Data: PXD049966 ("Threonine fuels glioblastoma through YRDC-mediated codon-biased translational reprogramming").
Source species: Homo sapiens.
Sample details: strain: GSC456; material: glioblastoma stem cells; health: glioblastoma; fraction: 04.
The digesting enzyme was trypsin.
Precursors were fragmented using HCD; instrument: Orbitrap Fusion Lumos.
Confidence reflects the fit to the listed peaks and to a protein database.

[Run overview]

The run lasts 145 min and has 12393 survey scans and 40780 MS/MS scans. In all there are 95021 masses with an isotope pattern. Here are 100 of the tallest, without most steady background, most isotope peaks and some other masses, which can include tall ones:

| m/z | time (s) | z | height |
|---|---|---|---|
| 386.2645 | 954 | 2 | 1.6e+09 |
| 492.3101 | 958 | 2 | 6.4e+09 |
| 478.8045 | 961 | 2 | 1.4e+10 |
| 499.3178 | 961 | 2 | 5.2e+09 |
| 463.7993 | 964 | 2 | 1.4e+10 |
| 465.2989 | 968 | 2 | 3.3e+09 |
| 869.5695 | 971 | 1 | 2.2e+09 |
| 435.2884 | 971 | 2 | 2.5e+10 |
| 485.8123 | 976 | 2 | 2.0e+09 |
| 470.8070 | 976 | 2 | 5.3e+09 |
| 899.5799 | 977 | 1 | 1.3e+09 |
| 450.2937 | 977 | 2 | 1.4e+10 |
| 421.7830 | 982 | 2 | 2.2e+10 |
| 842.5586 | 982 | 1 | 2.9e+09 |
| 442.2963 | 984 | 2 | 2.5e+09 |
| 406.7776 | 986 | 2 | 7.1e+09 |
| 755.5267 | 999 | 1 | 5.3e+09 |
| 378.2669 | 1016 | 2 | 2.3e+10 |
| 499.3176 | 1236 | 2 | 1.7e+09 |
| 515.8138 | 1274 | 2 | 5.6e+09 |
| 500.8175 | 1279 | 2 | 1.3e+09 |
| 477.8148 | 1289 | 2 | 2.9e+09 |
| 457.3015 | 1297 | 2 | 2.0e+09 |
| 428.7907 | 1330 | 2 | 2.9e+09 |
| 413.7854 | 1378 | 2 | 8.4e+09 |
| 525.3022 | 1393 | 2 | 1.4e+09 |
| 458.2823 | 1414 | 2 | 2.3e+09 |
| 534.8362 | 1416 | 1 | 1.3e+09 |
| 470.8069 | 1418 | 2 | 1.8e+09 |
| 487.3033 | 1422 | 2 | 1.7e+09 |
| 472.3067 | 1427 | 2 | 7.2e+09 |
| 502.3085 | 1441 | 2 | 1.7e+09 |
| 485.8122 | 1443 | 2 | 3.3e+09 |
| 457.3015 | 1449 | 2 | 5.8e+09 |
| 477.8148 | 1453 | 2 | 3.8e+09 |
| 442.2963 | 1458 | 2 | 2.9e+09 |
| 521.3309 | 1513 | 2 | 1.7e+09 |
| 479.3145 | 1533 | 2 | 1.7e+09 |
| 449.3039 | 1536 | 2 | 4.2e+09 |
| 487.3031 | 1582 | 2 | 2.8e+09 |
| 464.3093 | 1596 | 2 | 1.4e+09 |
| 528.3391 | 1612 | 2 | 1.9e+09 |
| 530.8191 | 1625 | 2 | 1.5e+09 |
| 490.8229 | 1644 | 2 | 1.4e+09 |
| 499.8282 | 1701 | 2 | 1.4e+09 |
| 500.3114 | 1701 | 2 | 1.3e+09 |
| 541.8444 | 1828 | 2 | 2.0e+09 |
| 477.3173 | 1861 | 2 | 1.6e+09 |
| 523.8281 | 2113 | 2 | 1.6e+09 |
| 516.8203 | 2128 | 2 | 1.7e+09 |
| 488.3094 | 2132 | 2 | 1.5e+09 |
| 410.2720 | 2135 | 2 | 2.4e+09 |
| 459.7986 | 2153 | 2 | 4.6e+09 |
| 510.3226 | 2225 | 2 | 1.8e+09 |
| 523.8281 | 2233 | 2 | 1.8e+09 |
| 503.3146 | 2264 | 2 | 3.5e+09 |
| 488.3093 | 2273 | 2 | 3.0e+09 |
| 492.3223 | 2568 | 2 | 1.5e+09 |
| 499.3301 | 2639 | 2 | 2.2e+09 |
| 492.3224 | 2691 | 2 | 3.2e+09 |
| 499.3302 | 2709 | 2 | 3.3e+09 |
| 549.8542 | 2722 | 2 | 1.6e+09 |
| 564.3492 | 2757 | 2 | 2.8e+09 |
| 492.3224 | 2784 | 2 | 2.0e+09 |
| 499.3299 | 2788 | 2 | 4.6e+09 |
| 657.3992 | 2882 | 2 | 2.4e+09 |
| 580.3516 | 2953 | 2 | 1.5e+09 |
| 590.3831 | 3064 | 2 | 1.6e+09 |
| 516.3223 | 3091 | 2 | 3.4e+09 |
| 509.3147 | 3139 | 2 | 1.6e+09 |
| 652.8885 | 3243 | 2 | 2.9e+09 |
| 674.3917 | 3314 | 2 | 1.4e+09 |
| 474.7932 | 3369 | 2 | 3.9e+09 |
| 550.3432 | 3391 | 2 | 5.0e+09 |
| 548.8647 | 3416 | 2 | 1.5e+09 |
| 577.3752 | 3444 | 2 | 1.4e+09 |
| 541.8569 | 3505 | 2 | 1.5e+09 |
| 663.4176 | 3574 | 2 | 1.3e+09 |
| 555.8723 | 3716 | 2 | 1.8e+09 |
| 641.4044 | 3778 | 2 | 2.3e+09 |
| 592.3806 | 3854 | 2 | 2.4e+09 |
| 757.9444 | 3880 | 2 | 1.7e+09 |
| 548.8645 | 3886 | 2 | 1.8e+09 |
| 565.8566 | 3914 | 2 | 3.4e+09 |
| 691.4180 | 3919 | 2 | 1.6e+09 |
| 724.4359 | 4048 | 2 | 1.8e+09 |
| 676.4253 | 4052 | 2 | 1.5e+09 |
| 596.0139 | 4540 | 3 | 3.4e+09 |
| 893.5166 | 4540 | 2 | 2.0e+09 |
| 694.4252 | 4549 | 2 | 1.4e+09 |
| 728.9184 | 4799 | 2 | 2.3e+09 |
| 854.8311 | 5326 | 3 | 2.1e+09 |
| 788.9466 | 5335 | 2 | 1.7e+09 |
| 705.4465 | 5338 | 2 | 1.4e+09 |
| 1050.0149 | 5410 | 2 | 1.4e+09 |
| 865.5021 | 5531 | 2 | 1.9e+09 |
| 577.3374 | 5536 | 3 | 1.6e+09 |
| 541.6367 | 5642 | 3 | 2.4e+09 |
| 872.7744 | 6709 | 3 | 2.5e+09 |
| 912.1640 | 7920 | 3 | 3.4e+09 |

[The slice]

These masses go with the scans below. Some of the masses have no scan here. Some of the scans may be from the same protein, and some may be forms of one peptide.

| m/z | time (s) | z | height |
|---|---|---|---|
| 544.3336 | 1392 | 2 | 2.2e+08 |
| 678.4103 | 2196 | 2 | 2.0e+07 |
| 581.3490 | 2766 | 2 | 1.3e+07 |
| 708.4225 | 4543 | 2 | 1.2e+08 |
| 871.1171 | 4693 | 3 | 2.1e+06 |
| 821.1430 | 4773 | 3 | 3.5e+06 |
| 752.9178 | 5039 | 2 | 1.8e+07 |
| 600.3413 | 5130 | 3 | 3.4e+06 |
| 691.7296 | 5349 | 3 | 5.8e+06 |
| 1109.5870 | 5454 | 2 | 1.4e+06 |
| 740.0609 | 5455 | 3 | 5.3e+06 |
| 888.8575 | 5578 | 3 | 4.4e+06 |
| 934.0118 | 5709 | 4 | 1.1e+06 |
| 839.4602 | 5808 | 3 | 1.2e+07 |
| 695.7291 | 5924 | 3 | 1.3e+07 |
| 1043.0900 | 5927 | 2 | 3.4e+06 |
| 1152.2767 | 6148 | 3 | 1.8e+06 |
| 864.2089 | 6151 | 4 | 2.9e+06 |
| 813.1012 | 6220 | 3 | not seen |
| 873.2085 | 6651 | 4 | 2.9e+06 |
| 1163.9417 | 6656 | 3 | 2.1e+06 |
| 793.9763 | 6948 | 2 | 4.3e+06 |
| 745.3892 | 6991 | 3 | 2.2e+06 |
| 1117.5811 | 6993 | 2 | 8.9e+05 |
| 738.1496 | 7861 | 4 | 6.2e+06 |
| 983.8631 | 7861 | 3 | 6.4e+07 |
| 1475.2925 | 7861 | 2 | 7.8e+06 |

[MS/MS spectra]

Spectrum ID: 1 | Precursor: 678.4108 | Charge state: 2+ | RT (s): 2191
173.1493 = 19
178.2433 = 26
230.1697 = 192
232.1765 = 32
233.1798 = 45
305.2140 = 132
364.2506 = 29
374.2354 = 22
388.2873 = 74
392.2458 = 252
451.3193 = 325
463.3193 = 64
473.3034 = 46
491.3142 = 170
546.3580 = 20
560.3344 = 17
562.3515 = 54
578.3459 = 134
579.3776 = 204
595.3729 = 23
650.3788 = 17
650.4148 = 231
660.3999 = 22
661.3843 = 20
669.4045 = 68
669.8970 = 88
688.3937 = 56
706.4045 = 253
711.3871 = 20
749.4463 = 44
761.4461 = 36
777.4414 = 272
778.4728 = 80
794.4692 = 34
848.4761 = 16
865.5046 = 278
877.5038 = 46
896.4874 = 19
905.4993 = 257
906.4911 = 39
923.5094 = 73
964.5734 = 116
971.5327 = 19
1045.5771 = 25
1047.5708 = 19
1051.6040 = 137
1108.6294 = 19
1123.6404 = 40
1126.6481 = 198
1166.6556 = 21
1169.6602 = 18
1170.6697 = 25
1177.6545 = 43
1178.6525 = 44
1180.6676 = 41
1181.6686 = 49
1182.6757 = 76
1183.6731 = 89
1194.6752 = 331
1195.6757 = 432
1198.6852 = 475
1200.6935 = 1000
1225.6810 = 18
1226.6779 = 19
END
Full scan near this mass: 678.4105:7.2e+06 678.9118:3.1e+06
Proposed sequence: (tmtpro)-SVAASGAGK(tmtpro) (almost certain, 98%)
Protein: Protein TOPAZ1 (TOPAZ1, Q8N9V7)
Ions assigned:
| m/z | ion |
|---|---|
| 451.32 | y1 |
| 579.38 | y3 |
| 794.47 | y6 |
| 865.50 | y7 |
| 964.57 | y8 |
| 392.25 | b1 |
| 491.31 | b2 |
| 562.35 | b3 |
| 777.44 | b6 |
| 848.48 | b7 |
| 905.50 | b8 |
| 706.40 | y5-NH3 |
| 473.30 | b2-H2O |
| 364.25 | a1 |
| 463.32 | a2 |
| 749.45 | a6 |
| 877.50 | a8 |
| 669.40 | parent-H2O^2+ |
| 669.90 | parent-NH3^2+ |
| 305.21 | cleaved tag |

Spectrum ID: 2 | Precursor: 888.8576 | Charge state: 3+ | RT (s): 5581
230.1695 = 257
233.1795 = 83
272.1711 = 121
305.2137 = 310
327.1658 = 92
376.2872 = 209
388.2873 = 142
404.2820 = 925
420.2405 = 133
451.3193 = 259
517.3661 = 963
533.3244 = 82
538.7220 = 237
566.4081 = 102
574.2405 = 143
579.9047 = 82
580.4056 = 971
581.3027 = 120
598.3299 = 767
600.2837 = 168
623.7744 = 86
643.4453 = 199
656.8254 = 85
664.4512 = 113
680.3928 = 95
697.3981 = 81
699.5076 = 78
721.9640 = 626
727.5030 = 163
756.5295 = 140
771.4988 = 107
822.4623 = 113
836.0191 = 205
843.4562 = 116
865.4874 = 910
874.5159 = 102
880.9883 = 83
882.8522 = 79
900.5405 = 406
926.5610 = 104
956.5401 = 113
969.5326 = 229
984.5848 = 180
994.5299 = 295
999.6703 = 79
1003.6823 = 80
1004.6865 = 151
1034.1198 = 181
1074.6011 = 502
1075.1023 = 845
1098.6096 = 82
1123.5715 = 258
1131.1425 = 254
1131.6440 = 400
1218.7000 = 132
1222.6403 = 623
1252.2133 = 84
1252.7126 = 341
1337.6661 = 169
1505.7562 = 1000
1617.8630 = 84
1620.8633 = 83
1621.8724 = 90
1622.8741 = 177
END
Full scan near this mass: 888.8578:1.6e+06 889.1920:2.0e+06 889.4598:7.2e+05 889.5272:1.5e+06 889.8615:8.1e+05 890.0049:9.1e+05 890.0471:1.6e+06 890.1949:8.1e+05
Proposed sequence: (tmtpro)-VLPIK(tmtpro)PADVEEPAVPQTPR (almost certain, 99%)
Protein: RNA-binding protein 33 (RBM33, Q96EV2)
Ions assigned:
| m/z | ion |
|---|---|
| 272.17 | y2 |
| 598.33 | y5 |
| 697.40 | y6 |
| 865.49 | y8 |
| 994.53 | y9 |
| 1123.57 | y10 |
| 1222.64 | y11 |
| 1337.67 | y12 |
| 1505.76 | y14 |
| 969.53 | y15^2+ |
| 1074.60 | y17^2+ |
| 1131.14 | y18^2+ |
| 404.28 | b1 |
| 517.37 | b2 |
| 727.50 | b4 |
| 580.41 | b5^2+ |
| 664.45 | b7^2+ |
| 721.96 | b8^2+ |
| 771.50 | b9^2+ |
| 836.02 | b10^2+ |
| 900.54 | b11^2+ |
| 984.58 | b13^2+ |
| 1034.12 | b14^2+ |
| 581.30 | y5-NH3 |
| 376.29 | a1 |
| 699.51 | a4 |
| 882.85 | parent-H2O^3+ |
| 327.17 | int. PQT |
| 643.45 | int. PIK(tmtpro) |
| 756.53 | int. LPIK(tmtpro) |
| 926.56 | int. PIK(tmtpro)PAD |
| 305.21 | cleaved tag |
| 1075.10 | y17^2+ M+1 |
| 1131.64 | y18^2+ M+1 |

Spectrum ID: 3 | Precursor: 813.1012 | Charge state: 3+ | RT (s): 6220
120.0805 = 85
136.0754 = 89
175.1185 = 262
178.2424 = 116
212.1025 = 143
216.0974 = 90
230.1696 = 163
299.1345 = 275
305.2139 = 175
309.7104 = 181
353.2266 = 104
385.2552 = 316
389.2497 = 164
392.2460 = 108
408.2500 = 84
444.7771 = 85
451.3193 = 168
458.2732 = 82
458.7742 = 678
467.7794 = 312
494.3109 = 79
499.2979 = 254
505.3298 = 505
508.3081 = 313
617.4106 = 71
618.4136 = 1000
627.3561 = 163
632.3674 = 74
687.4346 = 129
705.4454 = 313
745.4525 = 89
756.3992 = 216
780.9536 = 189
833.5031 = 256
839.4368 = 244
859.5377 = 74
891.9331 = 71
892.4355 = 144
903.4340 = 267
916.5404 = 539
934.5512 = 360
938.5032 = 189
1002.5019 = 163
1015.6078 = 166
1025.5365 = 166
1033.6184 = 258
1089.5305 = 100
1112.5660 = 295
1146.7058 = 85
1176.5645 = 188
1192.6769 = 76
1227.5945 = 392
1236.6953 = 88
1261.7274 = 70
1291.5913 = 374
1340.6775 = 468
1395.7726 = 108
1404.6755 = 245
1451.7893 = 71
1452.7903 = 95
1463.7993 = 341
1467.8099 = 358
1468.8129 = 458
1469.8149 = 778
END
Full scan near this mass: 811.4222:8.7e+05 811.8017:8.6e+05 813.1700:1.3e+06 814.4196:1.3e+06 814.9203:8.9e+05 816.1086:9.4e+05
Proposed sequence: (tmtpro)-SLISQTVIDSSVM(ox)EQNPLR (almost certain, 99%)
Protein: Protein prenyltransferase alpha subunit repeat-containing protein 1 (PTAR1, Q7Z6K3)
Ions assigned:
| m/z | ion |
|---|---|
| 175.12 | y1 |
| 385.26 | y3 |
| 499.30 | y4 |
| 627.36 | y5 |
| 756.40 | y6 |
| 903.43 | y7 |
| 1002.50 | y8 |
| 1089.53 | y9 |
| 1176.56 | y10 |
| 1291.59 | y11 |
| 1404.68 | y12 |
| 392.25 | b1 |
| 505.33 | b2 |
| 618.41 | b3 |
| 705.45 | b4 |
| 833.50 | b5 |
| 934.55 | b6 |
| 1033.62 | b7 |
| 1146.71 | b8 |
| 1261.73 | b9 |
| 839.44 | y7-CH4SO |
| 938.50 | y8-CH4SO |
| 1025.54 | y9-CH4SO |
| 1112.57 | y10-CH4SO |
| 1227.59 | y11-CH4SO |
| 1340.68 | y12-CH4SO |
| 687.43 | b4-H2O |
| 916.54 | b6-H2O |
| 1015.61 | b7-H2O |
| 212.10 | int. NP |
| 216.10 | int. SQ |
| 305.21 | cleaved tag |

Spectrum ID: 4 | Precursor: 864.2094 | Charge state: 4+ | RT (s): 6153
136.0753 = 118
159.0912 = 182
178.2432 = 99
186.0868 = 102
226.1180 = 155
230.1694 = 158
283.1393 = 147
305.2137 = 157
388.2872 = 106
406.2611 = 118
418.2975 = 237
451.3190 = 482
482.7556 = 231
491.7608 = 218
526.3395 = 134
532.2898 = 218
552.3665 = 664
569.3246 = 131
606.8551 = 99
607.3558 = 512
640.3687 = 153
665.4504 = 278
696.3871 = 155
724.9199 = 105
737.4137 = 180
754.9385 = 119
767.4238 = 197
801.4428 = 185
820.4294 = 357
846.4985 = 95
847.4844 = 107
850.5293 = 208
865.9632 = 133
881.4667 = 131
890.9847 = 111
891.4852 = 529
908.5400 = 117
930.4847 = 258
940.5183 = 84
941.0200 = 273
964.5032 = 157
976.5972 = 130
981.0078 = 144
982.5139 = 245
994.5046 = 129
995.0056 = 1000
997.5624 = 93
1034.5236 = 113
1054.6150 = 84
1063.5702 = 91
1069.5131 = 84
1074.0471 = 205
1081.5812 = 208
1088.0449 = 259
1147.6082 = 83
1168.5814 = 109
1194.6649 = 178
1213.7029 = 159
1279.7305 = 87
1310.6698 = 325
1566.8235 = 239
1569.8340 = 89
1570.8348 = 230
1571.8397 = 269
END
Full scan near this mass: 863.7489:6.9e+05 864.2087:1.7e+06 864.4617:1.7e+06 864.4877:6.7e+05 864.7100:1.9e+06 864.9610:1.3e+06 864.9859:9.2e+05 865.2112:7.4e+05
Proposed sequence: (tmtpro)-TYPK(tmtpro)DPYQEEEWPQGFGQLTK(tmtpro) (almost certain, 99%)
Protein: Lysosomal acid phosphatase (ACP2, P11117)
Ions assigned:
| m/z | ion |
|---|---|
| 451.32 | y1 |
| 552.37 | y2 |
| 665.45 | y3 |
| 850.53 | y5 |
| 1054.62 | y7 |
| 1279.73 | y9 |
| 640.37 | y9^2+ |
| 406.26 | b1 |
| 569.32 | b2 |
| 1213.70 | b5 |
| 607.36 | b5^2+ |
| 737.41 | b7^2+ |
| 801.44 | b8^2+ |
| 865.96 | b9^2+ |
| 930.48 | b10^2+ |
| 995.01 | b11^2+ |
| 1088.04 | b12^2+ |
| 186.09 | int. QG |
| 226.12 | int. PQ |
| 283.14 | int. PQG |
| 136.08 | imm Y |
| 159.09 | imm W |
| 305.21 | cleaved tag |

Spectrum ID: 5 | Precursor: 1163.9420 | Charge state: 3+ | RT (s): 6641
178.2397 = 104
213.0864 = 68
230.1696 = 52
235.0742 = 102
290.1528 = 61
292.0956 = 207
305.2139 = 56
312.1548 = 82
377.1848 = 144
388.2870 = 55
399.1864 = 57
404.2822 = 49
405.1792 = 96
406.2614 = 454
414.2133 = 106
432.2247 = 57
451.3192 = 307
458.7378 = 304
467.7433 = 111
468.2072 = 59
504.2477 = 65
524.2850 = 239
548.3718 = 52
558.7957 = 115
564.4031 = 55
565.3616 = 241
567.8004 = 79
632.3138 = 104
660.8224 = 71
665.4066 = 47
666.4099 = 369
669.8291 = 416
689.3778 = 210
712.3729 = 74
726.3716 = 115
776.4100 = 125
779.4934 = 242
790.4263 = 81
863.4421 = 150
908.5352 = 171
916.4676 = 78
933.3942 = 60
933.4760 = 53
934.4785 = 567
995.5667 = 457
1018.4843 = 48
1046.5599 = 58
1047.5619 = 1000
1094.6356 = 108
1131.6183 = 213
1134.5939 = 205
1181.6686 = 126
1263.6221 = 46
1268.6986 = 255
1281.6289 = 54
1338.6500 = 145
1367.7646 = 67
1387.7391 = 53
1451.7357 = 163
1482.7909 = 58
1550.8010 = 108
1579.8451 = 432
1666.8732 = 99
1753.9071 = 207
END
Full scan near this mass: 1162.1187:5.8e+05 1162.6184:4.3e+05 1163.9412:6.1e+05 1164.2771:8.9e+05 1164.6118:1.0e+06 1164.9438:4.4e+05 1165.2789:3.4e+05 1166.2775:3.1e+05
Proposed sequence: (tmtpro)-TPGESSAISM(ox)GIVSVSSPDVSSVSELTNK(tmtpro) (almost certain, 99%)
Protein: E3 ubiquitin-protein ligase HECTD1 (HECTD1, Q9ULT8)
Ions assigned:
| m/z | ion |
|---|---|
| 451.32 | y1 |
| 565.36 | y2 |
| 666.41 | y3 |
| 779.49 | y4 |
| 908.54 | y5 |
| 995.57 | y6 |
| 1094.64 | y7 |
| 1181.67 | y8 |
| 1268.70 | y9 |
| 1367.76 | y10 |
| 1482.79 | y11 |
| 1579.85 | y12 |
| 790.43 | y12^2+ |
| 1666.87 | y13 |
| 1753.91 | y14 |
| 406.26 | b1 |
| 689.38 | b4 |
| 776.41 | b5 |
| 863.44 | b6 |
| 934.48 | b7 |
| 1047.56 | b8 |
| 1134.59 | b9 |
| 1281.63 | b10 |
| 1338.65 | b11 |
| 1451.74 | b12 |
| 1550.80 | b13 |
| 916.47 | b7-H2O |
| 1263.62 | b10-H2O |
| 1387.74 | b12-CH4SO |
| 213.09 | int. PD |
| 235.07 | int. SM(ox) |
| 292.10 | int. SM(ox)G |
| 312.15 | int. PDV |
| 399.19 | int. SPDV |
| 405.18 | int. ISM(ox)G |
| 305.21 | cleaved tag |

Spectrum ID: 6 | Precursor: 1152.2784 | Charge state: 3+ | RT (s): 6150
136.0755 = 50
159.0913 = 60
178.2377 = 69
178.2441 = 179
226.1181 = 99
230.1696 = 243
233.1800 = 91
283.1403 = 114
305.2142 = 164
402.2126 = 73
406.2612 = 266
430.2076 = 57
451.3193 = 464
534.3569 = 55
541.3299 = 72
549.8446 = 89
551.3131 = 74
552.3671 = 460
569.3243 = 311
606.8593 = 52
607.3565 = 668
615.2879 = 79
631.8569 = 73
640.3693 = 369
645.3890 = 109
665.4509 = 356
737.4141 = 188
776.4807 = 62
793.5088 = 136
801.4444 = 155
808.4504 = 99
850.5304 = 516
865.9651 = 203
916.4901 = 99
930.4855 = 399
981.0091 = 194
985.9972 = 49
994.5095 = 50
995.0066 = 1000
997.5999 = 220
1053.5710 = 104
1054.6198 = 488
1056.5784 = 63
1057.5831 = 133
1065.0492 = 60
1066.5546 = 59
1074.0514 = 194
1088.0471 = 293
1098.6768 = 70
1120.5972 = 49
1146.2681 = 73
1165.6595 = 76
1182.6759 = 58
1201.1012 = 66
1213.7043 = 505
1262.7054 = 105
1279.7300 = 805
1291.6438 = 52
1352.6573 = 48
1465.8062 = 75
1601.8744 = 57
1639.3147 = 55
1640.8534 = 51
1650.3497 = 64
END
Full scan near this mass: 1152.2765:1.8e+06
Proposed sequence: (tmtpro)-TYPK(tmtpro)DPYQEEEWPQGFGQLTK(tmtpro) as its M+1 isotope (almost certain, 99%)
Protein: Lysosomal acid phosphatase (ACP2, P11117)
Ions assigned:
| m/z | ion |
|---|---|
| 451.32 | y1 |
| 552.37 | y2 |
| 665.45 | y3 |
| 793.51 | y4 |
| 850.53 | y5 |
| 997.60 | y6 |
| 1054.62 | y7 |
| 1182.68 | y8 |
| 1279.73 | y9 |
| 640.37 | y9^2+ |
| 1465.81 | y10 |
| 406.26 | b1 |
| 569.32 | b2 |
| 1098.68 | b4 |
| 549.84 | b4^2+ |
| 1213.70 | b5 |
| 607.36 | b5^2+ |
| 737.41 | b7^2+ |
| 1601.87 | b8 |
| 801.44 | b8^2+ |
| 865.97 | b9^2+ |
| 930.49 | b10^2+ |
| 995.01 | b11^2+ |
| 1088.05 | b12^2+ |
| 534.36 | y2-H2O |
| 776.48 | y4-NH3 |
| 1165.66 | y8-NH3 |
| 1262.71 | y9-NH3 |
| 631.86 | y9-NH3^2+ |
| 551.31 | b2-H2O |
| 986.00 | b11-H2O^2+ |
| 541.33 | a2 |
| 1146.27 | parent-NH3^3+ |
| 226.12 | int. PQ |
| 283.14 | int. PQG |
| 430.21 | int. PQGF |
| 615.29 | int. PQGFGQ |
| 645.39 | int. PK(tmtpro)D |
| 808.45 | int. YPK(tmtpro)D |
| 136.08 | imm Y |
| 159.09 | imm W |
| 305.21 | cleaved tag |

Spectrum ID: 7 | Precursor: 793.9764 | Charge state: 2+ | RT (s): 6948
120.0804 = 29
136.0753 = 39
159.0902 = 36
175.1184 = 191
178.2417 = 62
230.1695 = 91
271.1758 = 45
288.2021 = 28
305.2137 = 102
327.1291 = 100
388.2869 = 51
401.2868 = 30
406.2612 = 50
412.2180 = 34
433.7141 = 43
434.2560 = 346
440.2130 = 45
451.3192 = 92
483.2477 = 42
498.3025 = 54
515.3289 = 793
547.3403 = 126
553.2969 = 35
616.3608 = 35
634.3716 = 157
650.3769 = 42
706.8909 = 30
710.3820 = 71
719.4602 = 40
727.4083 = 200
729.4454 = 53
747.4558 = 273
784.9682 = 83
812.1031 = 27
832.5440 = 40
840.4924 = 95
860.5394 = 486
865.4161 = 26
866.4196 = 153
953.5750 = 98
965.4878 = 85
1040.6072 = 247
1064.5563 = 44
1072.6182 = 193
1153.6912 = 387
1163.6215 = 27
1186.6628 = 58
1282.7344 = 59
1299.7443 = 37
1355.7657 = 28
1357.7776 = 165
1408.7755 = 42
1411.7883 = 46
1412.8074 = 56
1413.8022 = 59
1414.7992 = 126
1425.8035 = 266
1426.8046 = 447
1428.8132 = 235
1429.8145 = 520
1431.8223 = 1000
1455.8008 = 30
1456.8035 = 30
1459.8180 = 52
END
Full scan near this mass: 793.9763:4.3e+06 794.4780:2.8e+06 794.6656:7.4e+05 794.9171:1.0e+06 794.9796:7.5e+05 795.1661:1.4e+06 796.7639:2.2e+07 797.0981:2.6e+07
Proposed sequence: (tmtpro)-EISLLPDNLLR (almost certain, 99%)
Protein: [Pyruvate dehydrogenase (acetyl-transferring)] kinase isozyme 1, mitochondrial (PDK1, Q15118)
Ions assigned:
| m/z | ion |
|---|---|
| 175.12 | y1 |
| 288.20 | y2 |
| 401.29 | y3 |
| 515.33 | y4 |
| 727.41 | y6 |
| 840.49 | y7 |
| 953.58 | y8 |
| 1040.61 | y9 |
| 1153.69 | y10 |
| 434.26 | b1 |
| 547.34 | b2 |
| 634.37 | b3 |
| 747.46 | b4 |
| 860.54 | b5 |
| 1072.62 | b7 |
| 1186.66 | b8 |
| 1299.74 | b9 |
| 271.18 | y2-NH3 |
| 498.30 | y4-NH3 |
| 710.38 | y6-NH3 |
| 616.36 | b3-H2O |
| 729.45 | b4-H2O |
| 406.26 | a1 |
| 719.46 | a4 |
| 832.54 | a5 |
| 784.97 | parent-H2O^2+ |
| 327.13 | int. PDN |
| 440.21 | int. LPDN |
| 553.30 | int. PDNLL |
| 305.21 | cleaved tag |

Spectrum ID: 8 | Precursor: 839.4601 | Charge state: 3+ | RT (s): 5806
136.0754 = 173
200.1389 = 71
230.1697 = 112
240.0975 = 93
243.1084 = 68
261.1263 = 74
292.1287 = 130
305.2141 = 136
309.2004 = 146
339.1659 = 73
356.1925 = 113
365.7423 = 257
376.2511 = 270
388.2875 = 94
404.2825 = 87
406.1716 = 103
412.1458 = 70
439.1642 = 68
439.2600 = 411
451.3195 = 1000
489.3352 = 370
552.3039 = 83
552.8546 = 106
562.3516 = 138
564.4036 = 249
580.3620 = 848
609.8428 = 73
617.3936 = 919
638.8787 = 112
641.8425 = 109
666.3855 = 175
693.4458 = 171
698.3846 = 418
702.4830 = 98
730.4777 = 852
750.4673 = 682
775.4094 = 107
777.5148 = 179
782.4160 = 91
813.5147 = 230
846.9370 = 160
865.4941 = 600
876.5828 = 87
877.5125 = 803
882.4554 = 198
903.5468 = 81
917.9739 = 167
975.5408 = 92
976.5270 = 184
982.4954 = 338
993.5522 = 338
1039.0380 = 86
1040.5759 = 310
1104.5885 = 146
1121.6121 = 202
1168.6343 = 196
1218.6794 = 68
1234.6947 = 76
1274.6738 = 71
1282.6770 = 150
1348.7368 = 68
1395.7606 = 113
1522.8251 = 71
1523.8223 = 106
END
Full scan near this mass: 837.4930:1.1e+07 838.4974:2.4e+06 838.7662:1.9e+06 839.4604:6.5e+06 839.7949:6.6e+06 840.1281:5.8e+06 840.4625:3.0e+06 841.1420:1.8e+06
Proposed sequence: (tmtpro)-AIQIM(ox)YQNLQQDGLEK(tmtpro) (almost certain, 99%)
Protein: Carboxypeptidase Q (CPQ, Q9Y646)
Ions assigned:
| m/z | ion |
|---|---|
| 451.32 | y1 |
| 580.36 | y2 |
| 693.45 | y3 |
| 750.47 | y4 |
| 865.49 | y5 |
| 993.55 | y6 |
| 1121.61 | y7 |
| 1234.69 | y8 |
| 1348.74 | y9 |
| 376.25 | b1 |
| 489.34 | b2 |
| 617.39 | b3 |
| 730.48 | b4 |
| 877.51 | b5 |
| 1040.58 | b6 |
| 1168.63 | b7 |
| 1282.68 | b8 |
| 1395.76 | b9 |
| 1523.82 | b10 |
| 562.35 | y2-H2O |
| 975.54 | y6-H2O |
| 976.53 | y6-NH3 |
| 1104.59 | y7-NH3 |
| 552.30 | y7-H2O^2+ |
| 813.51 | b5-CH4SO |
| 1218.68 | b8-CH4SO |
| 702.48 | a4 |
| 243.11 | int. QN |
| 261.13 | int. IM(ox) |
| 292.13 | int. YQ |
| 356.19 | int. QNL |
| 406.17 | int. YQN |
| 439.16 | int. M(ox)YQ |
| 136.08 | imm Y |
| 305.21 | cleaved tag |

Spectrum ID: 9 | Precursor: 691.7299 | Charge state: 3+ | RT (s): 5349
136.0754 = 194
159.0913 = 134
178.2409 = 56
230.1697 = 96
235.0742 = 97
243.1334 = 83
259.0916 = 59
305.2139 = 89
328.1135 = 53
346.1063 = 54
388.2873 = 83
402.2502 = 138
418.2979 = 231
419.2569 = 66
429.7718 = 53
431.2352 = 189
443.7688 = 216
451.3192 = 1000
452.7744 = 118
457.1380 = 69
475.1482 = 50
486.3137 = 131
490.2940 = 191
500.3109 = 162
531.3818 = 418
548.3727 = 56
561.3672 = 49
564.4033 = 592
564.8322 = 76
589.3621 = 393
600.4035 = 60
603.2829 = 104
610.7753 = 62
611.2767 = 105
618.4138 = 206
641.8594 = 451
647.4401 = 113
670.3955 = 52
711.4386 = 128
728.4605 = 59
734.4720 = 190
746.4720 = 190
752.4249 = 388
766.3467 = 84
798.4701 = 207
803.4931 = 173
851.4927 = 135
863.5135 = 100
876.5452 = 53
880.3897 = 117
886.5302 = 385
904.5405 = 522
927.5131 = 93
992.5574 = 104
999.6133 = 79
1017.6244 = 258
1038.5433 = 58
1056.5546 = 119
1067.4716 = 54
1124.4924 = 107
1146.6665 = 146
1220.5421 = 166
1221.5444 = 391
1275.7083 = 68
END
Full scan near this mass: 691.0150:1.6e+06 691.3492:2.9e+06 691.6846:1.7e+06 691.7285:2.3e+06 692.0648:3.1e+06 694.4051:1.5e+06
Proposed sequence: (tmtpro)-LISQGTIEESM(ox)LK(tmtpro) (almost certain, 99%)
Protein: SWI/SNF-related matrix-associated actin-dependent regulator of chromatin subfamily A containing DEAD/H box 1 (SMARCAD1, Q9H4L7)
Ions assigned:
| m/z | ion |
|---|---|
| 451.32 | y1 |
| 564.40 | y2 |
| 711.44 | y3 |
| 798.47 | y4 |
| 927.51 | y5 |
| 1056.55 | y6 |
| 418.30 | b1 |
| 531.38 | b2 |
| 618.41 | b3 |
| 746.47 | b4 |
| 803.49 | b5 |
| 904.54 | b6 |
| 1017.62 | b7 |
| 1146.67 | b8 |
| 1275.71 | b9 |
| 647.44 | y3-CH4SO |
| 734.47 | y4-CH4SO |
| 863.51 | y5-CH4SO |
| 992.56 | y6-CH4SO |
| 1038.54 | y6-H2O |
| 600.40 | b3-H2O |
| 728.46 | b4-H2O |
| 886.53 | b6-H2O |
| 999.61 | b7-H2O |
| 876.55 | a6 |
| 670.40 | parent-CH4SO^3+ |
| 235.07 | int. SM(ox) |
| 243.13 | int. IE |
| 259.09 | int. EE |
| 305.21 | cleaved tag |

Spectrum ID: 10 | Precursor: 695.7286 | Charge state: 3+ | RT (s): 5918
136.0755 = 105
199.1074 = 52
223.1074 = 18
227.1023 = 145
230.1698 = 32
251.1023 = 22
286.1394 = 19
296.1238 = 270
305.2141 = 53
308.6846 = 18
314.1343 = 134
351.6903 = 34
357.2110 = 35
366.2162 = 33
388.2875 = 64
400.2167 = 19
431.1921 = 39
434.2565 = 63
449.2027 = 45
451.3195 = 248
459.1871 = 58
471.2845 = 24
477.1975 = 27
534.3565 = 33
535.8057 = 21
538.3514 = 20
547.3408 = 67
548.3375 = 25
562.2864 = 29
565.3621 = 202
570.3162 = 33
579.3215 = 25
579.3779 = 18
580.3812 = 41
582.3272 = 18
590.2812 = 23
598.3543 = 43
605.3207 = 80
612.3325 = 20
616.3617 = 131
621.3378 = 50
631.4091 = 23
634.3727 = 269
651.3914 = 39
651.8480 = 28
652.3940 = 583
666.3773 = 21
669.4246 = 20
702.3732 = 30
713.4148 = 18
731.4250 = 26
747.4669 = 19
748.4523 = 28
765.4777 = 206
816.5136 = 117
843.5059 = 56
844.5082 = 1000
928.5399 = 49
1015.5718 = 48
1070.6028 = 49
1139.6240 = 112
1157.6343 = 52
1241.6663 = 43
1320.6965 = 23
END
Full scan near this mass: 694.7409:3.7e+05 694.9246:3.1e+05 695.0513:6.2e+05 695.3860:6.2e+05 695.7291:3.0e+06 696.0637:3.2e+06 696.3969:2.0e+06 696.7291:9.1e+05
Proposed sequence: (tmtpro)-ELSPLPESYLSNK(tmtpro) (almost certain, 99%)
Protein: Acyl-coenzyme A diphosphatase FITM2 (FITM2, Q8N6M3)
Ions assigned:
| m/z | ion |
|---|---|
| 451.32 | y1 |
| 565.36 | y2 |
| 652.39 | y3 |
| 765.48 | y4 |
| 928.54 | y5 |
| 1015.57 | y6 |
| 1241.67 | y8 |
| 621.34 | y8^2+ |
| 434.26 | b1 |
| 547.34 | b2 |
| 634.37 | b3 |
| 731.43 | b4 |
| 844.51 | b5 |
| 1070.60 | b7 |
| 1157.63 | b8 |
| 1320.70 | b9 |
| 548.34 | y2-NH3 |
| 747.47 | y4-H2O |
| 748.45 | y4-NH3 |
| 612.33 | y8-H2O^2+ |
| 616.36 | b3-H2O |
| 713.41 | b4-H2O |
| 1139.62 | b8-H2O |
| 816.51 | a5 |
| 199.11 | int. PE-CO |
| 223.11 | int. SY-CO |
| 227.10 | int. PE |
| 251.10 | int. SY |
| 296.12 | int. PES-H2O |
| 314.13 | int. PES |
| 477.20 | int. PESY |
| 590.28 | int. PESYL |
| 136.08 | imm Y |
| 305.21 | cleaved tag |

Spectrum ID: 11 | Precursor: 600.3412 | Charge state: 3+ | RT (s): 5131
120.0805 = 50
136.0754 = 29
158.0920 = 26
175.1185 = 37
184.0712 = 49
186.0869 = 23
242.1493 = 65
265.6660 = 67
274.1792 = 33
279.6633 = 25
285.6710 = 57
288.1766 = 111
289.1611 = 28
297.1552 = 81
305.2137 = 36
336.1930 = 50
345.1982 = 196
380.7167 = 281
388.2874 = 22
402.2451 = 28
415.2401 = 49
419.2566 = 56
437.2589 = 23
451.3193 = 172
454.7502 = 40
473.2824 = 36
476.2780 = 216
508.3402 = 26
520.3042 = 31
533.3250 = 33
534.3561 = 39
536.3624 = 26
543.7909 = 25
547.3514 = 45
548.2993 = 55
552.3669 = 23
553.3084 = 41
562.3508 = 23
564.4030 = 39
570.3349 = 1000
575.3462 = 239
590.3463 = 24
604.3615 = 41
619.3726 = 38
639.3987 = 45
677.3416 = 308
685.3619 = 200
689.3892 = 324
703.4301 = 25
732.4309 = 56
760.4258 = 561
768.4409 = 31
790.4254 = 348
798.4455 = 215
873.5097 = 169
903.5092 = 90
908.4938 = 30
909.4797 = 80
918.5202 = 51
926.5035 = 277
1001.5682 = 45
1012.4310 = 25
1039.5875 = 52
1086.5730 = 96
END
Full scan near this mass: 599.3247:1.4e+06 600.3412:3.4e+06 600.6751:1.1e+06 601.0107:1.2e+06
Proposed sequence: (tmtpro)-NGVNALQLDPALNR (almost certain, 99%)
Protein: WD repeat-containing protein 48 (WDR48, Q8TAF3)
Ions assigned:
| m/z | ion |
|---|---|
| 175.12 | y1 |
| 289.16 | y2 |
| 402.25 | y3 |
| 473.28 | y4 |
| 570.33 | y5 |
| 285.67 | y5^2+ |
| 685.36 | y6 |
| 798.45 | y7 |
| 926.50 | y8 |
| 1039.59 | y9 |
| 419.26 | b1 |
| 476.28 | b2 |
| 575.35 | b3 |
| 689.39 | b4 |
| 760.43 | b5 |
| 873.51 | b6 |
| 1001.57 | b7 |
| 158.09 | y1-NH3 |
| 553.31 | y5-NH3 |
| 908.49 | y8-H2O |
| 909.48 | y8-NH3 |
| 454.75 | y8-H2O^2+ |
| 547.35 | a3 |
| 732.43 | a5 |
| 186.09 | int. NA |
| 242.15 | int. LQ |
| 305.21 | cleaved tag |

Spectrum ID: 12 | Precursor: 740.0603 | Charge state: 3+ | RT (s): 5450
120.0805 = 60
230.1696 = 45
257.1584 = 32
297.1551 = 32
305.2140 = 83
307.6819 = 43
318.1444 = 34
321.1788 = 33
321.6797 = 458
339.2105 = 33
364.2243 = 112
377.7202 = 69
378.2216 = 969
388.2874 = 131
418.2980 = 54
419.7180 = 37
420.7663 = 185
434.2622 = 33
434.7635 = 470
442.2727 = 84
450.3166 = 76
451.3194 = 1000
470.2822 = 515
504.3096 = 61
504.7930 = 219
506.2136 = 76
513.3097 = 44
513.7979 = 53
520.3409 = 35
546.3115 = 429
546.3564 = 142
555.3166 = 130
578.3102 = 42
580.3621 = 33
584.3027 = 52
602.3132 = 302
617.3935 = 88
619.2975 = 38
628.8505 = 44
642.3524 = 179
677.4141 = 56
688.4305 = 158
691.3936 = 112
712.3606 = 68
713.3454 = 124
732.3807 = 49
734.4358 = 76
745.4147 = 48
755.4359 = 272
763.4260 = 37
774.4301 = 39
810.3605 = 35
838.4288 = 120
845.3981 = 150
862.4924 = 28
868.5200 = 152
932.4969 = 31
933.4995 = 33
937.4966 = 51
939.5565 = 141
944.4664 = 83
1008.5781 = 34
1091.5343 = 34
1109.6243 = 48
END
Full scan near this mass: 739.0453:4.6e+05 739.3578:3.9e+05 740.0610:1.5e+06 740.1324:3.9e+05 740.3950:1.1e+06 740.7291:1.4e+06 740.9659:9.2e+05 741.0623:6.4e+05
Proposed sequence: (tmtpro)-HAELIASTFVDQC(triox)K(tmtpro) (highly likely, 90%)
Protein: Ataxin-10 (ATXN10, Q9UBB4)
Ions assigned:
| m/z | ion |
|---|---|
| 451.32 | y1 |
| 602.31 | y2 |
| 845.40 | y4 |
| 944.47 | y5 |
| 1091.53 | y6 |
| 442.27 | b1 |
| 513.31 | b2 |
| 257.16 | b2^2+ |
| 642.35 | b3 |
| 321.68 | b3^2+ |
| 755.44 | b4 |
| 378.22 | b4^2+ |
| 868.52 | b5 |
| 434.76 | b5^2+ |
| 939.56 | b6 |
| 470.28 | b6^2+ |
| 513.80 | b7^2+ |
| 584.30 | y2-H2O |
| 712.36 | y3-H2O |
| 713.35 | y3-NH3 |
| 1008.58 | b7-H2O |
| 504.79 | b7-H2O^2+ |
| 1109.62 | b8-H2O |
| 555.32 | b8-H2O^2+ |
| 628.85 | b9-H2O^2+ |
| 120.08 | imm F |
| 305.21 | cleaved tag |

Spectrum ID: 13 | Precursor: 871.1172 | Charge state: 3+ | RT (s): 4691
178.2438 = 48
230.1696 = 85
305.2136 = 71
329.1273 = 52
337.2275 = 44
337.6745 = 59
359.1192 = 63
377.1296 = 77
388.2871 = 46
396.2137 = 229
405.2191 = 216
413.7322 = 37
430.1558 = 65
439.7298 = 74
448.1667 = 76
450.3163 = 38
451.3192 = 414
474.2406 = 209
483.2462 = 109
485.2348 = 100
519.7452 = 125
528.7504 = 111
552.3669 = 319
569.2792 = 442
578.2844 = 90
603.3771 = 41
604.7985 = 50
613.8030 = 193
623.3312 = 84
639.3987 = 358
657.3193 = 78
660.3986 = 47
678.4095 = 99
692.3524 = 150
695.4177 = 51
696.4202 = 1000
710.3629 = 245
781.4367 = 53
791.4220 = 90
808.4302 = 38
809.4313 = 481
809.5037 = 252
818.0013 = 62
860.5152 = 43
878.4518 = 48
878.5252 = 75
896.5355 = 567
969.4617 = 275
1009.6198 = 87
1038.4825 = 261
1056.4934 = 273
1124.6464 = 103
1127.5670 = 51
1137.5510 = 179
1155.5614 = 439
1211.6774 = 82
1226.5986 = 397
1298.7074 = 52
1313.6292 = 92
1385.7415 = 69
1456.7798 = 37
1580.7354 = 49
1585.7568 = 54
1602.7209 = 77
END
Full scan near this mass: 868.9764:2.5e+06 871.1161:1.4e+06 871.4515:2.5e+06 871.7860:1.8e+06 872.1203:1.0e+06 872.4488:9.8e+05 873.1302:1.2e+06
Proposed sequence: (tmtpro)-GSSSSVC(cam)SVASSSDISLGSTK(tmtpro) (almost certain, 99%)
Protein: E3 ubiquitin-protein ligase HECTD1 (HECTD1, Q9ULT8)
Ions assigned:
| m/z | ion |
|---|---|
| 451.32 | y1 |
| 552.37 | y2 |
| 639.40 | y3 |
| 696.42 | y4 |
| 809.50 | y5 |
| 896.54 | y6 |
| 1009.62 | y7 |
| 1124.65 | y8 |
| 1211.68 | y9 |
| 1298.71 | y10 |
| 1385.74 | y11 |
| 1456.78 | y12 |
| 623.33 | b4 |
| 710.36 | b5 |
| 809.43 | b6 |
| 969.46 | b7 |
| 1056.49 | b8 |
| 1155.56 | b9 |
| 1226.60 | b10 |
| 1313.63 | b11 |
| 1602.72 | b14 |
| 678.41 | y4-H2O |
| 878.53 | y6-H2O |
| 692.35 | b5-H2O |
| 791.42 | b6-H2O |
| 1038.48 | b8-H2O |
| 1137.55 | b9-H2O |
| 781.44 | a6 |
| 1127.57 | a9 |
| 377.13 | int. SSSD |
| 305.21 | cleaved tag |

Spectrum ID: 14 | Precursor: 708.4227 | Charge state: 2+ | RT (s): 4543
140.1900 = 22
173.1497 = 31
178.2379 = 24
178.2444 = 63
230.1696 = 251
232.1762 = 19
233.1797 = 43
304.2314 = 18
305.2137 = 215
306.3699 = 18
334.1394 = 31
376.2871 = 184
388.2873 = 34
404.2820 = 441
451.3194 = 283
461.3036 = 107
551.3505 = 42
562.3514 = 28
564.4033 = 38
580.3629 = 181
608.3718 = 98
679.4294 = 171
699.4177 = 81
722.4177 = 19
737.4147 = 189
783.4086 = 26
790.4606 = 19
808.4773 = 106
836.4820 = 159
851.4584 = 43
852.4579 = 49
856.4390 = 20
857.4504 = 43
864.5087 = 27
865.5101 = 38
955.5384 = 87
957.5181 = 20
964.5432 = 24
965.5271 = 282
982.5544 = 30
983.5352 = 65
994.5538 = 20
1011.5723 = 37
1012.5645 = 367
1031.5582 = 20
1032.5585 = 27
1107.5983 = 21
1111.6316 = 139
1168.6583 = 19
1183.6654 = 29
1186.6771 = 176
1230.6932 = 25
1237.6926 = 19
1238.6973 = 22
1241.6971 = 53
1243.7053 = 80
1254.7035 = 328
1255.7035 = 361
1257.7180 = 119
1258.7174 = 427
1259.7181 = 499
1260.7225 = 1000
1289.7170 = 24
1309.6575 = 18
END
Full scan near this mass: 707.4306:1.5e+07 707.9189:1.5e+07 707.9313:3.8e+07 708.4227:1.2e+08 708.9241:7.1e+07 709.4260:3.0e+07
Proposed sequence: (tmtpro)-VGFEVEK(tmtpro) (almost certain, 99%)
Protein: Ataxin-10 (ATXN10, Q9UBB4)
Ions assigned:
| m/z | ion |
|---|---|
| 451.32 | y1 |
| 580.36 | y2 |
| 679.43 | y3 |
| 808.48 | y4 |
| 955.54 | y5 |
| 1012.56 | y6 |
| 404.28 | b1 |
| 461.30 | b2 |
| 608.37 | b3 |
| 737.41 | b4 |
| 836.48 | b5 |
| 965.53 | b6 |
| 562.35 | y2-H2O |
| 790.46 | y4-H2O |
| 994.55 | y6-H2O |
| 376.29 | a1 |
| 699.42 | parent-H2O^2+ |
| 334.14 | int. GFE |
| 305.21 | cleaved tag |

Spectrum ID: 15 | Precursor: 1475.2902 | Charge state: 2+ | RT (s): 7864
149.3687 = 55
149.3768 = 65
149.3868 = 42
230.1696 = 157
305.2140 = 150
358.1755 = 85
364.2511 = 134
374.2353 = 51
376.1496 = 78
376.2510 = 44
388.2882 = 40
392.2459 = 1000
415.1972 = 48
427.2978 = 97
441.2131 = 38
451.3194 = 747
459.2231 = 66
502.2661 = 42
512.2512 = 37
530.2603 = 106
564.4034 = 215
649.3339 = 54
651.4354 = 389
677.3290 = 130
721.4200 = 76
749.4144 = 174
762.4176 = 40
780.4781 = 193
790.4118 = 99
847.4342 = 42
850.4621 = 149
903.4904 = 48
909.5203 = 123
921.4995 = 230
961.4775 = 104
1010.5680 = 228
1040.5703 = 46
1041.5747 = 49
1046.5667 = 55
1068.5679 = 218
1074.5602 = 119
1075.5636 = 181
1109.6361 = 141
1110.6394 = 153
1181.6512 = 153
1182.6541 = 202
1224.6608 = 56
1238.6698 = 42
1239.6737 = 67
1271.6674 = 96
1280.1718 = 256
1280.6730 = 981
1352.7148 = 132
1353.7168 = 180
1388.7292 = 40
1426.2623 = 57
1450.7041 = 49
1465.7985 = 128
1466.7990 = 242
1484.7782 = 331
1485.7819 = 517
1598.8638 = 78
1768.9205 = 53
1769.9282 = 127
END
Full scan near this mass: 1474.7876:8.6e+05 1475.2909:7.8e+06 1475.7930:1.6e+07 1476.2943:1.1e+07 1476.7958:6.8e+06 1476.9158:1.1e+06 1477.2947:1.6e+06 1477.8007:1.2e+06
Proposed sequence: (tmtpro)-SPPYTAFLGNLPYDVTEESIK(tmtpro) (almost certain, 99%)
Protein: Eukaryotic translation initiation factor 4B (EIF4B, P23588)
Ions assigned:
| m/z | ion |
|---|---|
| 451.32 | y1 |
| 564.40 | y2 |
| 651.44 | y3 |
| 780.48 | y4 |
| 909.52 | y5 |
| 1010.57 | y6 |
| 1109.64 | y7 |
| 1224.66 | y8 |
| 1484.78 | y10 |
| 1768.92 | y13 |
| 392.25 | b1 |
| 749.41 | b4 |
| 850.46 | b5 |
| 921.50 | b6 |
| 1068.57 | b7 |
| 1181.65 | b8 |
| 1238.67 | b9 |
| 1352.71 | b10 |
| 1465.80 | b11 |
| 903.49 | b6-H2O |
| 364.25 | a1 |
| 721.42 | a4 |
| 1040.57 | a7 |
| 358.18 | int. PPY |
| 376.15 | int. PYD |
| 459.22 | int. PPYT |
| 530.26 | int. PPYTA |
| 677.33 | int. PPYTAF |
| 305.21 | cleaved tag |
| 1041.57 | a7 M+1 |
| 1110.64 | y7 M+1 |
| 1182.65 | b8 M+1 |
| 1353.72 | b10 M+1 |
| 1485.78 | y10 M+1 |

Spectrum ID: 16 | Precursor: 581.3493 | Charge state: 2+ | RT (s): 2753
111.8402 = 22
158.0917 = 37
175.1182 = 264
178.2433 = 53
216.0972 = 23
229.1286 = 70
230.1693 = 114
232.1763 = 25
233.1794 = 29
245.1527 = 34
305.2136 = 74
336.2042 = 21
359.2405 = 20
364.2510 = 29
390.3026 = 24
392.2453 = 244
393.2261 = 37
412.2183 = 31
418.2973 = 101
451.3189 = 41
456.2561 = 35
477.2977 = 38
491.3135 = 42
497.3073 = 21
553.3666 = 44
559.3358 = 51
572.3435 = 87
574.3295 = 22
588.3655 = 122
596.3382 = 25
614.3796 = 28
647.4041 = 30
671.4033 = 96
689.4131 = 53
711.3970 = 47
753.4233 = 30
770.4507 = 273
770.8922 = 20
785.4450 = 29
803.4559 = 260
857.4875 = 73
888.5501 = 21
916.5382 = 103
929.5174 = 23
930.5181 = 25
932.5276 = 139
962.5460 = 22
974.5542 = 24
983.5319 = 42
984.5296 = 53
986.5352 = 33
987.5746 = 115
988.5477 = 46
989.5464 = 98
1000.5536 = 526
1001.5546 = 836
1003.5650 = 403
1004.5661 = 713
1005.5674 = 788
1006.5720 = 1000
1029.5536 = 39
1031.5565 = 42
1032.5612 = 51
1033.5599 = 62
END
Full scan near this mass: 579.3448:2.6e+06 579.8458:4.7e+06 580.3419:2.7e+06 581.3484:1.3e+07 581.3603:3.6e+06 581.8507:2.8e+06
Proposed sequence: (tmtpro)-SPVTNIAR (almost certain, 99%)
Protein: AP-2 complex subunit mu (AP2M1, Q96CW1)
Ions assigned:
| m/z | ion |
|---|---|
| 175.12 | y1 |
| 359.24 | y3 |
| 574.33 | y5 |
| 770.45 | y7 |
| 392.25 | b1 |
| 588.37 | b3 |
| 689.41 | b4 |
| 803.46 | b5 |
| 916.54 | b6 |
| 987.57 | b7 |
| 158.09 | y1-NH3 |
| 229.13 | y2-NH3 |
| 456.26 | y4-NH3 |
| 753.42 | y7-NH3 |
| 671.40 | b4-H2O |
| 785.45 | b5-H2O |
| 364.25 | a1 |
| 888.55 | a6 |
| 572.34 | parent-H2O^2+ |
| 412.22 | int. PVTN |
| 596.34 | int. PVTNIA |
| 305.21 | cleaved tag |

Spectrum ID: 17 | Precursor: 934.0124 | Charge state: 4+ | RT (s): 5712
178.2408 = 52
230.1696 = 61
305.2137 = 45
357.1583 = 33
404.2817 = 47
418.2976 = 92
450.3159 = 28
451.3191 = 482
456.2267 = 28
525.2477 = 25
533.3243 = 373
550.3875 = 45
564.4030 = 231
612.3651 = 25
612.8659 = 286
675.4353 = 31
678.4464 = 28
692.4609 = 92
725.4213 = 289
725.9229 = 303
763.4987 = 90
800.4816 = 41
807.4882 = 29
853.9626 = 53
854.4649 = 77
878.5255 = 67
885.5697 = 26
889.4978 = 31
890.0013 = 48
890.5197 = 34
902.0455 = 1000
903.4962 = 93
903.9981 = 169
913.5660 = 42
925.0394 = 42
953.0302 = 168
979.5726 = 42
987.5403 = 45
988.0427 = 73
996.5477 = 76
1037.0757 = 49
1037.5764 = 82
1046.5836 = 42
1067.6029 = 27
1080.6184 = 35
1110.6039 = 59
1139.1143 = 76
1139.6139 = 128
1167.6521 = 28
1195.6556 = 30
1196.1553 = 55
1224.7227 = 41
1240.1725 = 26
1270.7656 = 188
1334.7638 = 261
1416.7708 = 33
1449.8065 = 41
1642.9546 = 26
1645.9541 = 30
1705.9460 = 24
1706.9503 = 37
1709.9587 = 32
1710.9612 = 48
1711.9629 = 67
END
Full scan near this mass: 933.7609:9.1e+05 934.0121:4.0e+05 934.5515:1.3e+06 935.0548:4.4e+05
Proposed sequence: (tmtpro)-VVEC(cam)K(tmtpro)PQPC(cam)VVSVEGLSSSTTDAQLK(tmtpro) as its M+2 isotope (almost certain, 98%)
Protein: RNA-binding protein 33 (RBM33, Q96EV2)
Ions assigned:
| m/z | ion |
|---|---|
| 451.32 | y1 |
| 564.40 | y2 |
| 692.46 | y3 |
| 763.50 | y4 |
| 878.53 | y5 |
| 979.57 | y6 |
| 1080.62 | y7 |
| 1167.65 | y8 |
| 404.28 | b1 |
| 1224.72 | b5 |
| 612.87 | b5^2+ |
| 725.42 | b7^2+ |
| 853.96 | b9^2+ |
| 903.50 | b10^2+ |
| 953.03 | b11^2+ |
| 996.55 | b12^2+ |
| 1110.60 | b14^2+ |
| 1139.11 | b15^2+ |
| 1195.66 | b16^2+ |
| 675.44 | y3-NH3 |
| 987.54 | b12-H2O^2+ |
| 988.04 | b12-NH3^2+ |
| 1037.08 | b13-H2O^2+ |
| 1037.58 | b13-NH3^2+ |
| 357.16 | int. PC(cam)V |
| 456.23 | int. PC(cam)VV |
| 305.21 | cleaved tag |
| 725.92 | b7^2+ M+1 |
| 854.46 | b9^2+ M+1 |
| 904.00 | b10^2+ M+1 |
| 1139.61 | b15^2+ M+1 |
| 1196.16 | b16^2+ M+1 |

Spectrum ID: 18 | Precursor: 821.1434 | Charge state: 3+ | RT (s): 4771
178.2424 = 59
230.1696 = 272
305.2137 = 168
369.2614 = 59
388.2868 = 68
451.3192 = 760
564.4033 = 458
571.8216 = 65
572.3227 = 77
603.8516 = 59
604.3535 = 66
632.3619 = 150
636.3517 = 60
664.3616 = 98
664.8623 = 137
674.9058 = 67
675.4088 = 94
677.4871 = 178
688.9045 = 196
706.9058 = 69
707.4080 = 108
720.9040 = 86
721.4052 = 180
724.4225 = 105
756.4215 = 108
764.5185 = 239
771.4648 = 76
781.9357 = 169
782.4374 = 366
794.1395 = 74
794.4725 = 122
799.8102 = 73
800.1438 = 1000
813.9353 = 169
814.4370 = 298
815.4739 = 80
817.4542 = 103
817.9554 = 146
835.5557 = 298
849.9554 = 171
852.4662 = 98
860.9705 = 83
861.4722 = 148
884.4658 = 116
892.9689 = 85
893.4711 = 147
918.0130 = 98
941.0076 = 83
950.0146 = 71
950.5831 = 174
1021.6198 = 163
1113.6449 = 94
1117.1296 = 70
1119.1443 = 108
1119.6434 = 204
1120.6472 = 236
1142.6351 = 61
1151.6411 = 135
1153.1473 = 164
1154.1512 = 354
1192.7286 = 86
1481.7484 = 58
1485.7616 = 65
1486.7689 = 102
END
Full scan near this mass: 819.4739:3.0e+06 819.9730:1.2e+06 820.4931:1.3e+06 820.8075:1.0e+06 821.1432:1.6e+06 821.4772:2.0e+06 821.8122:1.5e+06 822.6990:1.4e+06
Proposed sequence: (tmtpro)-K(tmtpro)M(ox)EEQGLADASLLK(tmtpro) (almost certain, 99%)
Protein: Ataxin-10 (ATXN10, Q9UBB4)
Ions assigned:
| m/z | ion |
|---|---|
| 451.32 | y1 |
| 564.40 | y2 |
| 677.49 | y3 |
| 764.52 | y4 |
| 835.56 | y5 |
| 950.58 | y6 |
| 1021.62 | y7 |
| 369.26 | b1^2+ |
| 1142.64 | b4 |
| 571.82 | b4^2+ |
| 664.36 | b6^2+ |
| 720.90 | b7^2+ |
| 756.42 | b8^2+ |
| 813.94 | b9^2+ |
| 892.97 | b11^2+ |
| 799.81 | parent-CH4SO^3+ |
| 815.47 | parent-NH3^3+ |
| 305.21 | cleaved tag |
| 572.32 | b4^2+ M+1 |
| 664.86 | b6^2+ M+1 |
| 814.44 | b9^2+ M+1 |
| 893.47 | b11^2+ M+1 |

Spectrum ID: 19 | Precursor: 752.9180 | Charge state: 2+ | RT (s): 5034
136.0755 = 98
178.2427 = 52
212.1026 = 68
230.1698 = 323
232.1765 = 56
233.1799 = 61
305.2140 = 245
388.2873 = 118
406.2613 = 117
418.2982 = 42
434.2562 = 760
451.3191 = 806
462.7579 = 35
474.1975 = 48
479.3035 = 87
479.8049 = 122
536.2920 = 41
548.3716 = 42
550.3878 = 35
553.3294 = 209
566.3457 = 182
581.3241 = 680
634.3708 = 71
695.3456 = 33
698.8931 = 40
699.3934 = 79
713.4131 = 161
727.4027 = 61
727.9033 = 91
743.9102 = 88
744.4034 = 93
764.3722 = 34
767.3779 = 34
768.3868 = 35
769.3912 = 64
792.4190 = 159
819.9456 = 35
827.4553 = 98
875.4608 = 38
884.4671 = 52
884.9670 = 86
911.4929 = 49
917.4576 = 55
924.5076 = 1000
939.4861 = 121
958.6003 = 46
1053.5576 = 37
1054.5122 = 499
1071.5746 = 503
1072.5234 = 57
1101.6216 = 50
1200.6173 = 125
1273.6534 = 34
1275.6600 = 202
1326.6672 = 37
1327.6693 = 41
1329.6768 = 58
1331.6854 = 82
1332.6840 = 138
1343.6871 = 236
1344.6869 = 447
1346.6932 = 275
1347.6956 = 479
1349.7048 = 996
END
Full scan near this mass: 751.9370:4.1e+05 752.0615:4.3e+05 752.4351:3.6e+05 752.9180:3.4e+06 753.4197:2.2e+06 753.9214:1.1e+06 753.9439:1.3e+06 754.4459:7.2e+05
Proposed sequence: (tmtpro)-EFPNFDK(tmtpro) (almost certain, 99%)
Protein: SWI/SNF-related matrix-associated actin-dependent regulator of chromatin subfamily A containing DEAD/H box 1 (SMARCAD1, Q9H4L7)
Ions assigned:
| m/z | ion |
|---|---|
| 451.32 | y1 |
| 566.35 | y2 |
| 713.41 | y3 |
| 827.46 | y4 |
| 924.51 | y5 |
| 462.76 | y5^2+ |
| 1071.57 | y6 |
| 536.29 | y6^2+ |
| 434.26 | b1 |
| 581.32 | b2 |
| 792.42 | b4 |
| 939.49 | b5 |
| 1054.51 | b6 |
| 1053.56 | y6-H2O |
| 406.26 | a1 |
| 553.33 | a2 |
| 911.49 | a5 |
| 743.91 | parent-H2O^2+ |
| 744.40 | parent-NH3^2+ |
| 212.10 | int. PN |
| 474.20 | int. PNFD |
| 305.21 | cleaved tag |

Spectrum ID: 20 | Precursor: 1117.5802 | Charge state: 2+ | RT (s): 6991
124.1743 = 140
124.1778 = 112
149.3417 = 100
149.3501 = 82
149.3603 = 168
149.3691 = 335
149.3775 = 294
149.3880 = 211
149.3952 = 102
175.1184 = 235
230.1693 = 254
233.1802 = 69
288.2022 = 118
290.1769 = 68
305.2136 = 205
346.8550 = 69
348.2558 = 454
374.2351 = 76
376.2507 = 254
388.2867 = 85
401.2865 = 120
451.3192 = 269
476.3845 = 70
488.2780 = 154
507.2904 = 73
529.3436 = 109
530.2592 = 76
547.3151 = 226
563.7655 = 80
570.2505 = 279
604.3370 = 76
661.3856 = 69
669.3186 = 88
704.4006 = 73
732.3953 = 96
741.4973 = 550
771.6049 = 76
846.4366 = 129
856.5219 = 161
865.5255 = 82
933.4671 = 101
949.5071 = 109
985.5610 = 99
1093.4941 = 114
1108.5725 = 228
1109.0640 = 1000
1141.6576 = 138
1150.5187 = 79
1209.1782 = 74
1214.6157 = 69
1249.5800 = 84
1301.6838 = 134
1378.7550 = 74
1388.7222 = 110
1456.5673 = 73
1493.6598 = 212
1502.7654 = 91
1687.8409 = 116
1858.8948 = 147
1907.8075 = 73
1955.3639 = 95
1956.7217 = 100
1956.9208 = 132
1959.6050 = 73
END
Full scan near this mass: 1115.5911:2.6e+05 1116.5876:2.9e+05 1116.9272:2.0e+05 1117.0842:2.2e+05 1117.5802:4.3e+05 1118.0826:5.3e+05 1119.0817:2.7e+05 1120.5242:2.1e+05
Proposed sequence: (tmtpro)-AGNGQNSC(cam)GVEDVLQLLR (almost certain, 99%)
Protein: E3 ubiquitin-protein ligase HECTD1 (HECTD1, Q9ULT8)
Ions assigned:
| m/z | ion |
|---|---|
| 175.12 | y1 |
| 288.20 | y2 |
| 401.29 | y3 |
| 529.34 | y4 |
| 741.50 | y6 |
| 856.52 | y7 |
| 985.56 | y8 |
| 1141.66 | y10 |
| 1301.68 | y11 |
| 1388.72 | y12 |
| 1502.77 | y13 |
| 1687.84 | y15 |
| 1858.89 | y17 |
| 376.25 | b1 |
| 547.32 | b3 |
| 604.34 | b4 |
| 732.40 | b5 |
| 846.44 | b6 |
| 933.47 | b7 |
| 1093.49 | b8 |
| 1150.52 | b9 |
| 1249.58 | b10 |
| 1493.66 | b12 |
| 348.26 | a1 |
| 704.40 | a5 |
| 1108.57 | parent-H2O^2+ |
| 1109.06 | parent-NH3^2+ |
| 305.21 | cleaved tag |

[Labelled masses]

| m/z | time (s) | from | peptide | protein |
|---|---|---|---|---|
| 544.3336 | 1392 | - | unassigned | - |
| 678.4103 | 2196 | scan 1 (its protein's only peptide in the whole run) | (tmtpro)-SVAASGAGK(tmtpro) | TOPAZ1 (rests on one peptide) |
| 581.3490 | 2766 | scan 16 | (tmtpro)-SPVTNIAR | AP2M1 |
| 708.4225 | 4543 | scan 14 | (tmtpro)-VGFEVEK(tmtpro) | ATXN10 |
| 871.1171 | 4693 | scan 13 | (tmtpro)-GSSSSVC(cam)SVASSSDISLGSTK(tmtpro) | HECTD1 |
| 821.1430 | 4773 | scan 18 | (tmtpro)-K(tmtpro)M(ox)EEQGLADASLLK(tmtpro) | ATXN10 |
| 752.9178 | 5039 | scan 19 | (tmtpro)-EFPNFDK(tmtpro) | SMARCAD1 |
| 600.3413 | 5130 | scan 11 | (tmtpro)-NGVNALQLDPALNR | WDR48 |
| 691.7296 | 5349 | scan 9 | (tmtpro)-LISQGTIEESM(ox)LK(tmtpro) | SMARCAD1 |
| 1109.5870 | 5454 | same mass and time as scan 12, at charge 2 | (tmtpro)-HAELIASTFVDQC(triox)K(tmtpro) | ATXN10 |
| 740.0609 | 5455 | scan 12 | (tmtpro)-HAELIASTFVDQC(triox)K(tmtpro) | ATXN10 |
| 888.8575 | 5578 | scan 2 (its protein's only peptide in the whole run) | (tmtpro)-VLPIK(tmtpro)PADVEEPAVPQTPR | RBM33 (rests on one peptide) |
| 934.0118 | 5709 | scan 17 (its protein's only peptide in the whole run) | (tmtpro)-VVEC(cam)K(tmtpro)PQPC(cam)VVSVEGLSSSTTDAQLK(tmtpro) as its M+2 isotope | RBM33 (rests on one peptide) |
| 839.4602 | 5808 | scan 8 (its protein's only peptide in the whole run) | (tmtpro)-AIQIM(ox)YQNLQQDGLEK(tmtpro) | CPQ (rests on one peptide) |
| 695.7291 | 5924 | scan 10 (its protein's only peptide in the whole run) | (tmtpro)-ELSPLPESYLSNK(tmtpro) | FITM2 (rests on one peptide) |
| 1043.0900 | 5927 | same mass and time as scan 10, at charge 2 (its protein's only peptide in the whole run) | (tmtpro)-ELSPLPESYLSNK(tmtpro) | FITM2 (rests on one peptide) |
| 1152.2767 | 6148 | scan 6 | (tmtpro)-TYPK(tmtpro)DPYQEEEWPQGFGQLTK(tmtpro) as its M+1 isotope | ACP2 |
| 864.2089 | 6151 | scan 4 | (tmtpro)-TYPK(tmtpro)DPYQEEEWPQGFGQLTK(tmtpro) | ACP2 |
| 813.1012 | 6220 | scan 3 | (tmtpro)-SLISQTVIDSSVM(ox)EQNPLR | PTAR1 |
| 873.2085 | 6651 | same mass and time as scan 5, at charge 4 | (tmtpro)-TPGESSAISM(ox)GIVSVSSPDVSSVSELTNK(tmtpro) | HECTD1 |
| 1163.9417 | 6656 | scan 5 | (tmtpro)-TPGESSAISM(ox)GIVSVSSPDVSSVSELTNK(tmtpro) | HECTD1 |
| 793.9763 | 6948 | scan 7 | (tmtpro)-EISLLPDNLLR | PDK1 |
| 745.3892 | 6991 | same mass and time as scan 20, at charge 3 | (tmtpro)-AGNGQNSC(cam)GVEDVLQLLR | HECTD1 |
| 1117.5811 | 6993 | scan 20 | (tmtpro)-AGNGQNSC(cam)GVEDVLQLLR | HECTD1 |
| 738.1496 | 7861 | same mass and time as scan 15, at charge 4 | (tmtpro)-SPPYTAFLGNLPYDVTEESIK(tmtpro) | EIF4B |
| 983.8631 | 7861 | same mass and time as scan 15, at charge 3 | (tmtpro)-SPPYTAFLGNLPYDVTEESIK(tmtpro) | EIF4B |
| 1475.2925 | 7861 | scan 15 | (tmtpro)-SPPYTAFLGNLPYDVTEESIK(tmtpro) | EIF4B |

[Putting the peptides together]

- Scans 2 and 17: 2 peptides of RNA-binding protein 33 (RBM33, Q96EV2). These scans cover residues 930-948 and 1090-1115 of its 1170 residues.
- Scans 5, 13 and 20: 3 peptides of E3 ubiquitin-protein ligase HECTD1 (HECTD1, Q9ULT8). These scans cover residues 1383-1403, 1472-1500 and 1988-2005 of its 2610 residues.
- Scans 9 and 19: 2 peptides of SWI/SNF-related matrix-associated actin-dependent regulator of chromatin subfamily A containing DEAD/H box 1 (SMARCAD1, Q9H4L7). These scans cover residues 262-268 and 977-989 of its 1026 residues.
- Scans 12, 14 and 18: 3 peptides of Ataxin-10 (ATXN10, Q9UBB4). These scans cover residues 271-284, 438-451 and 453-459 of its 475 residues.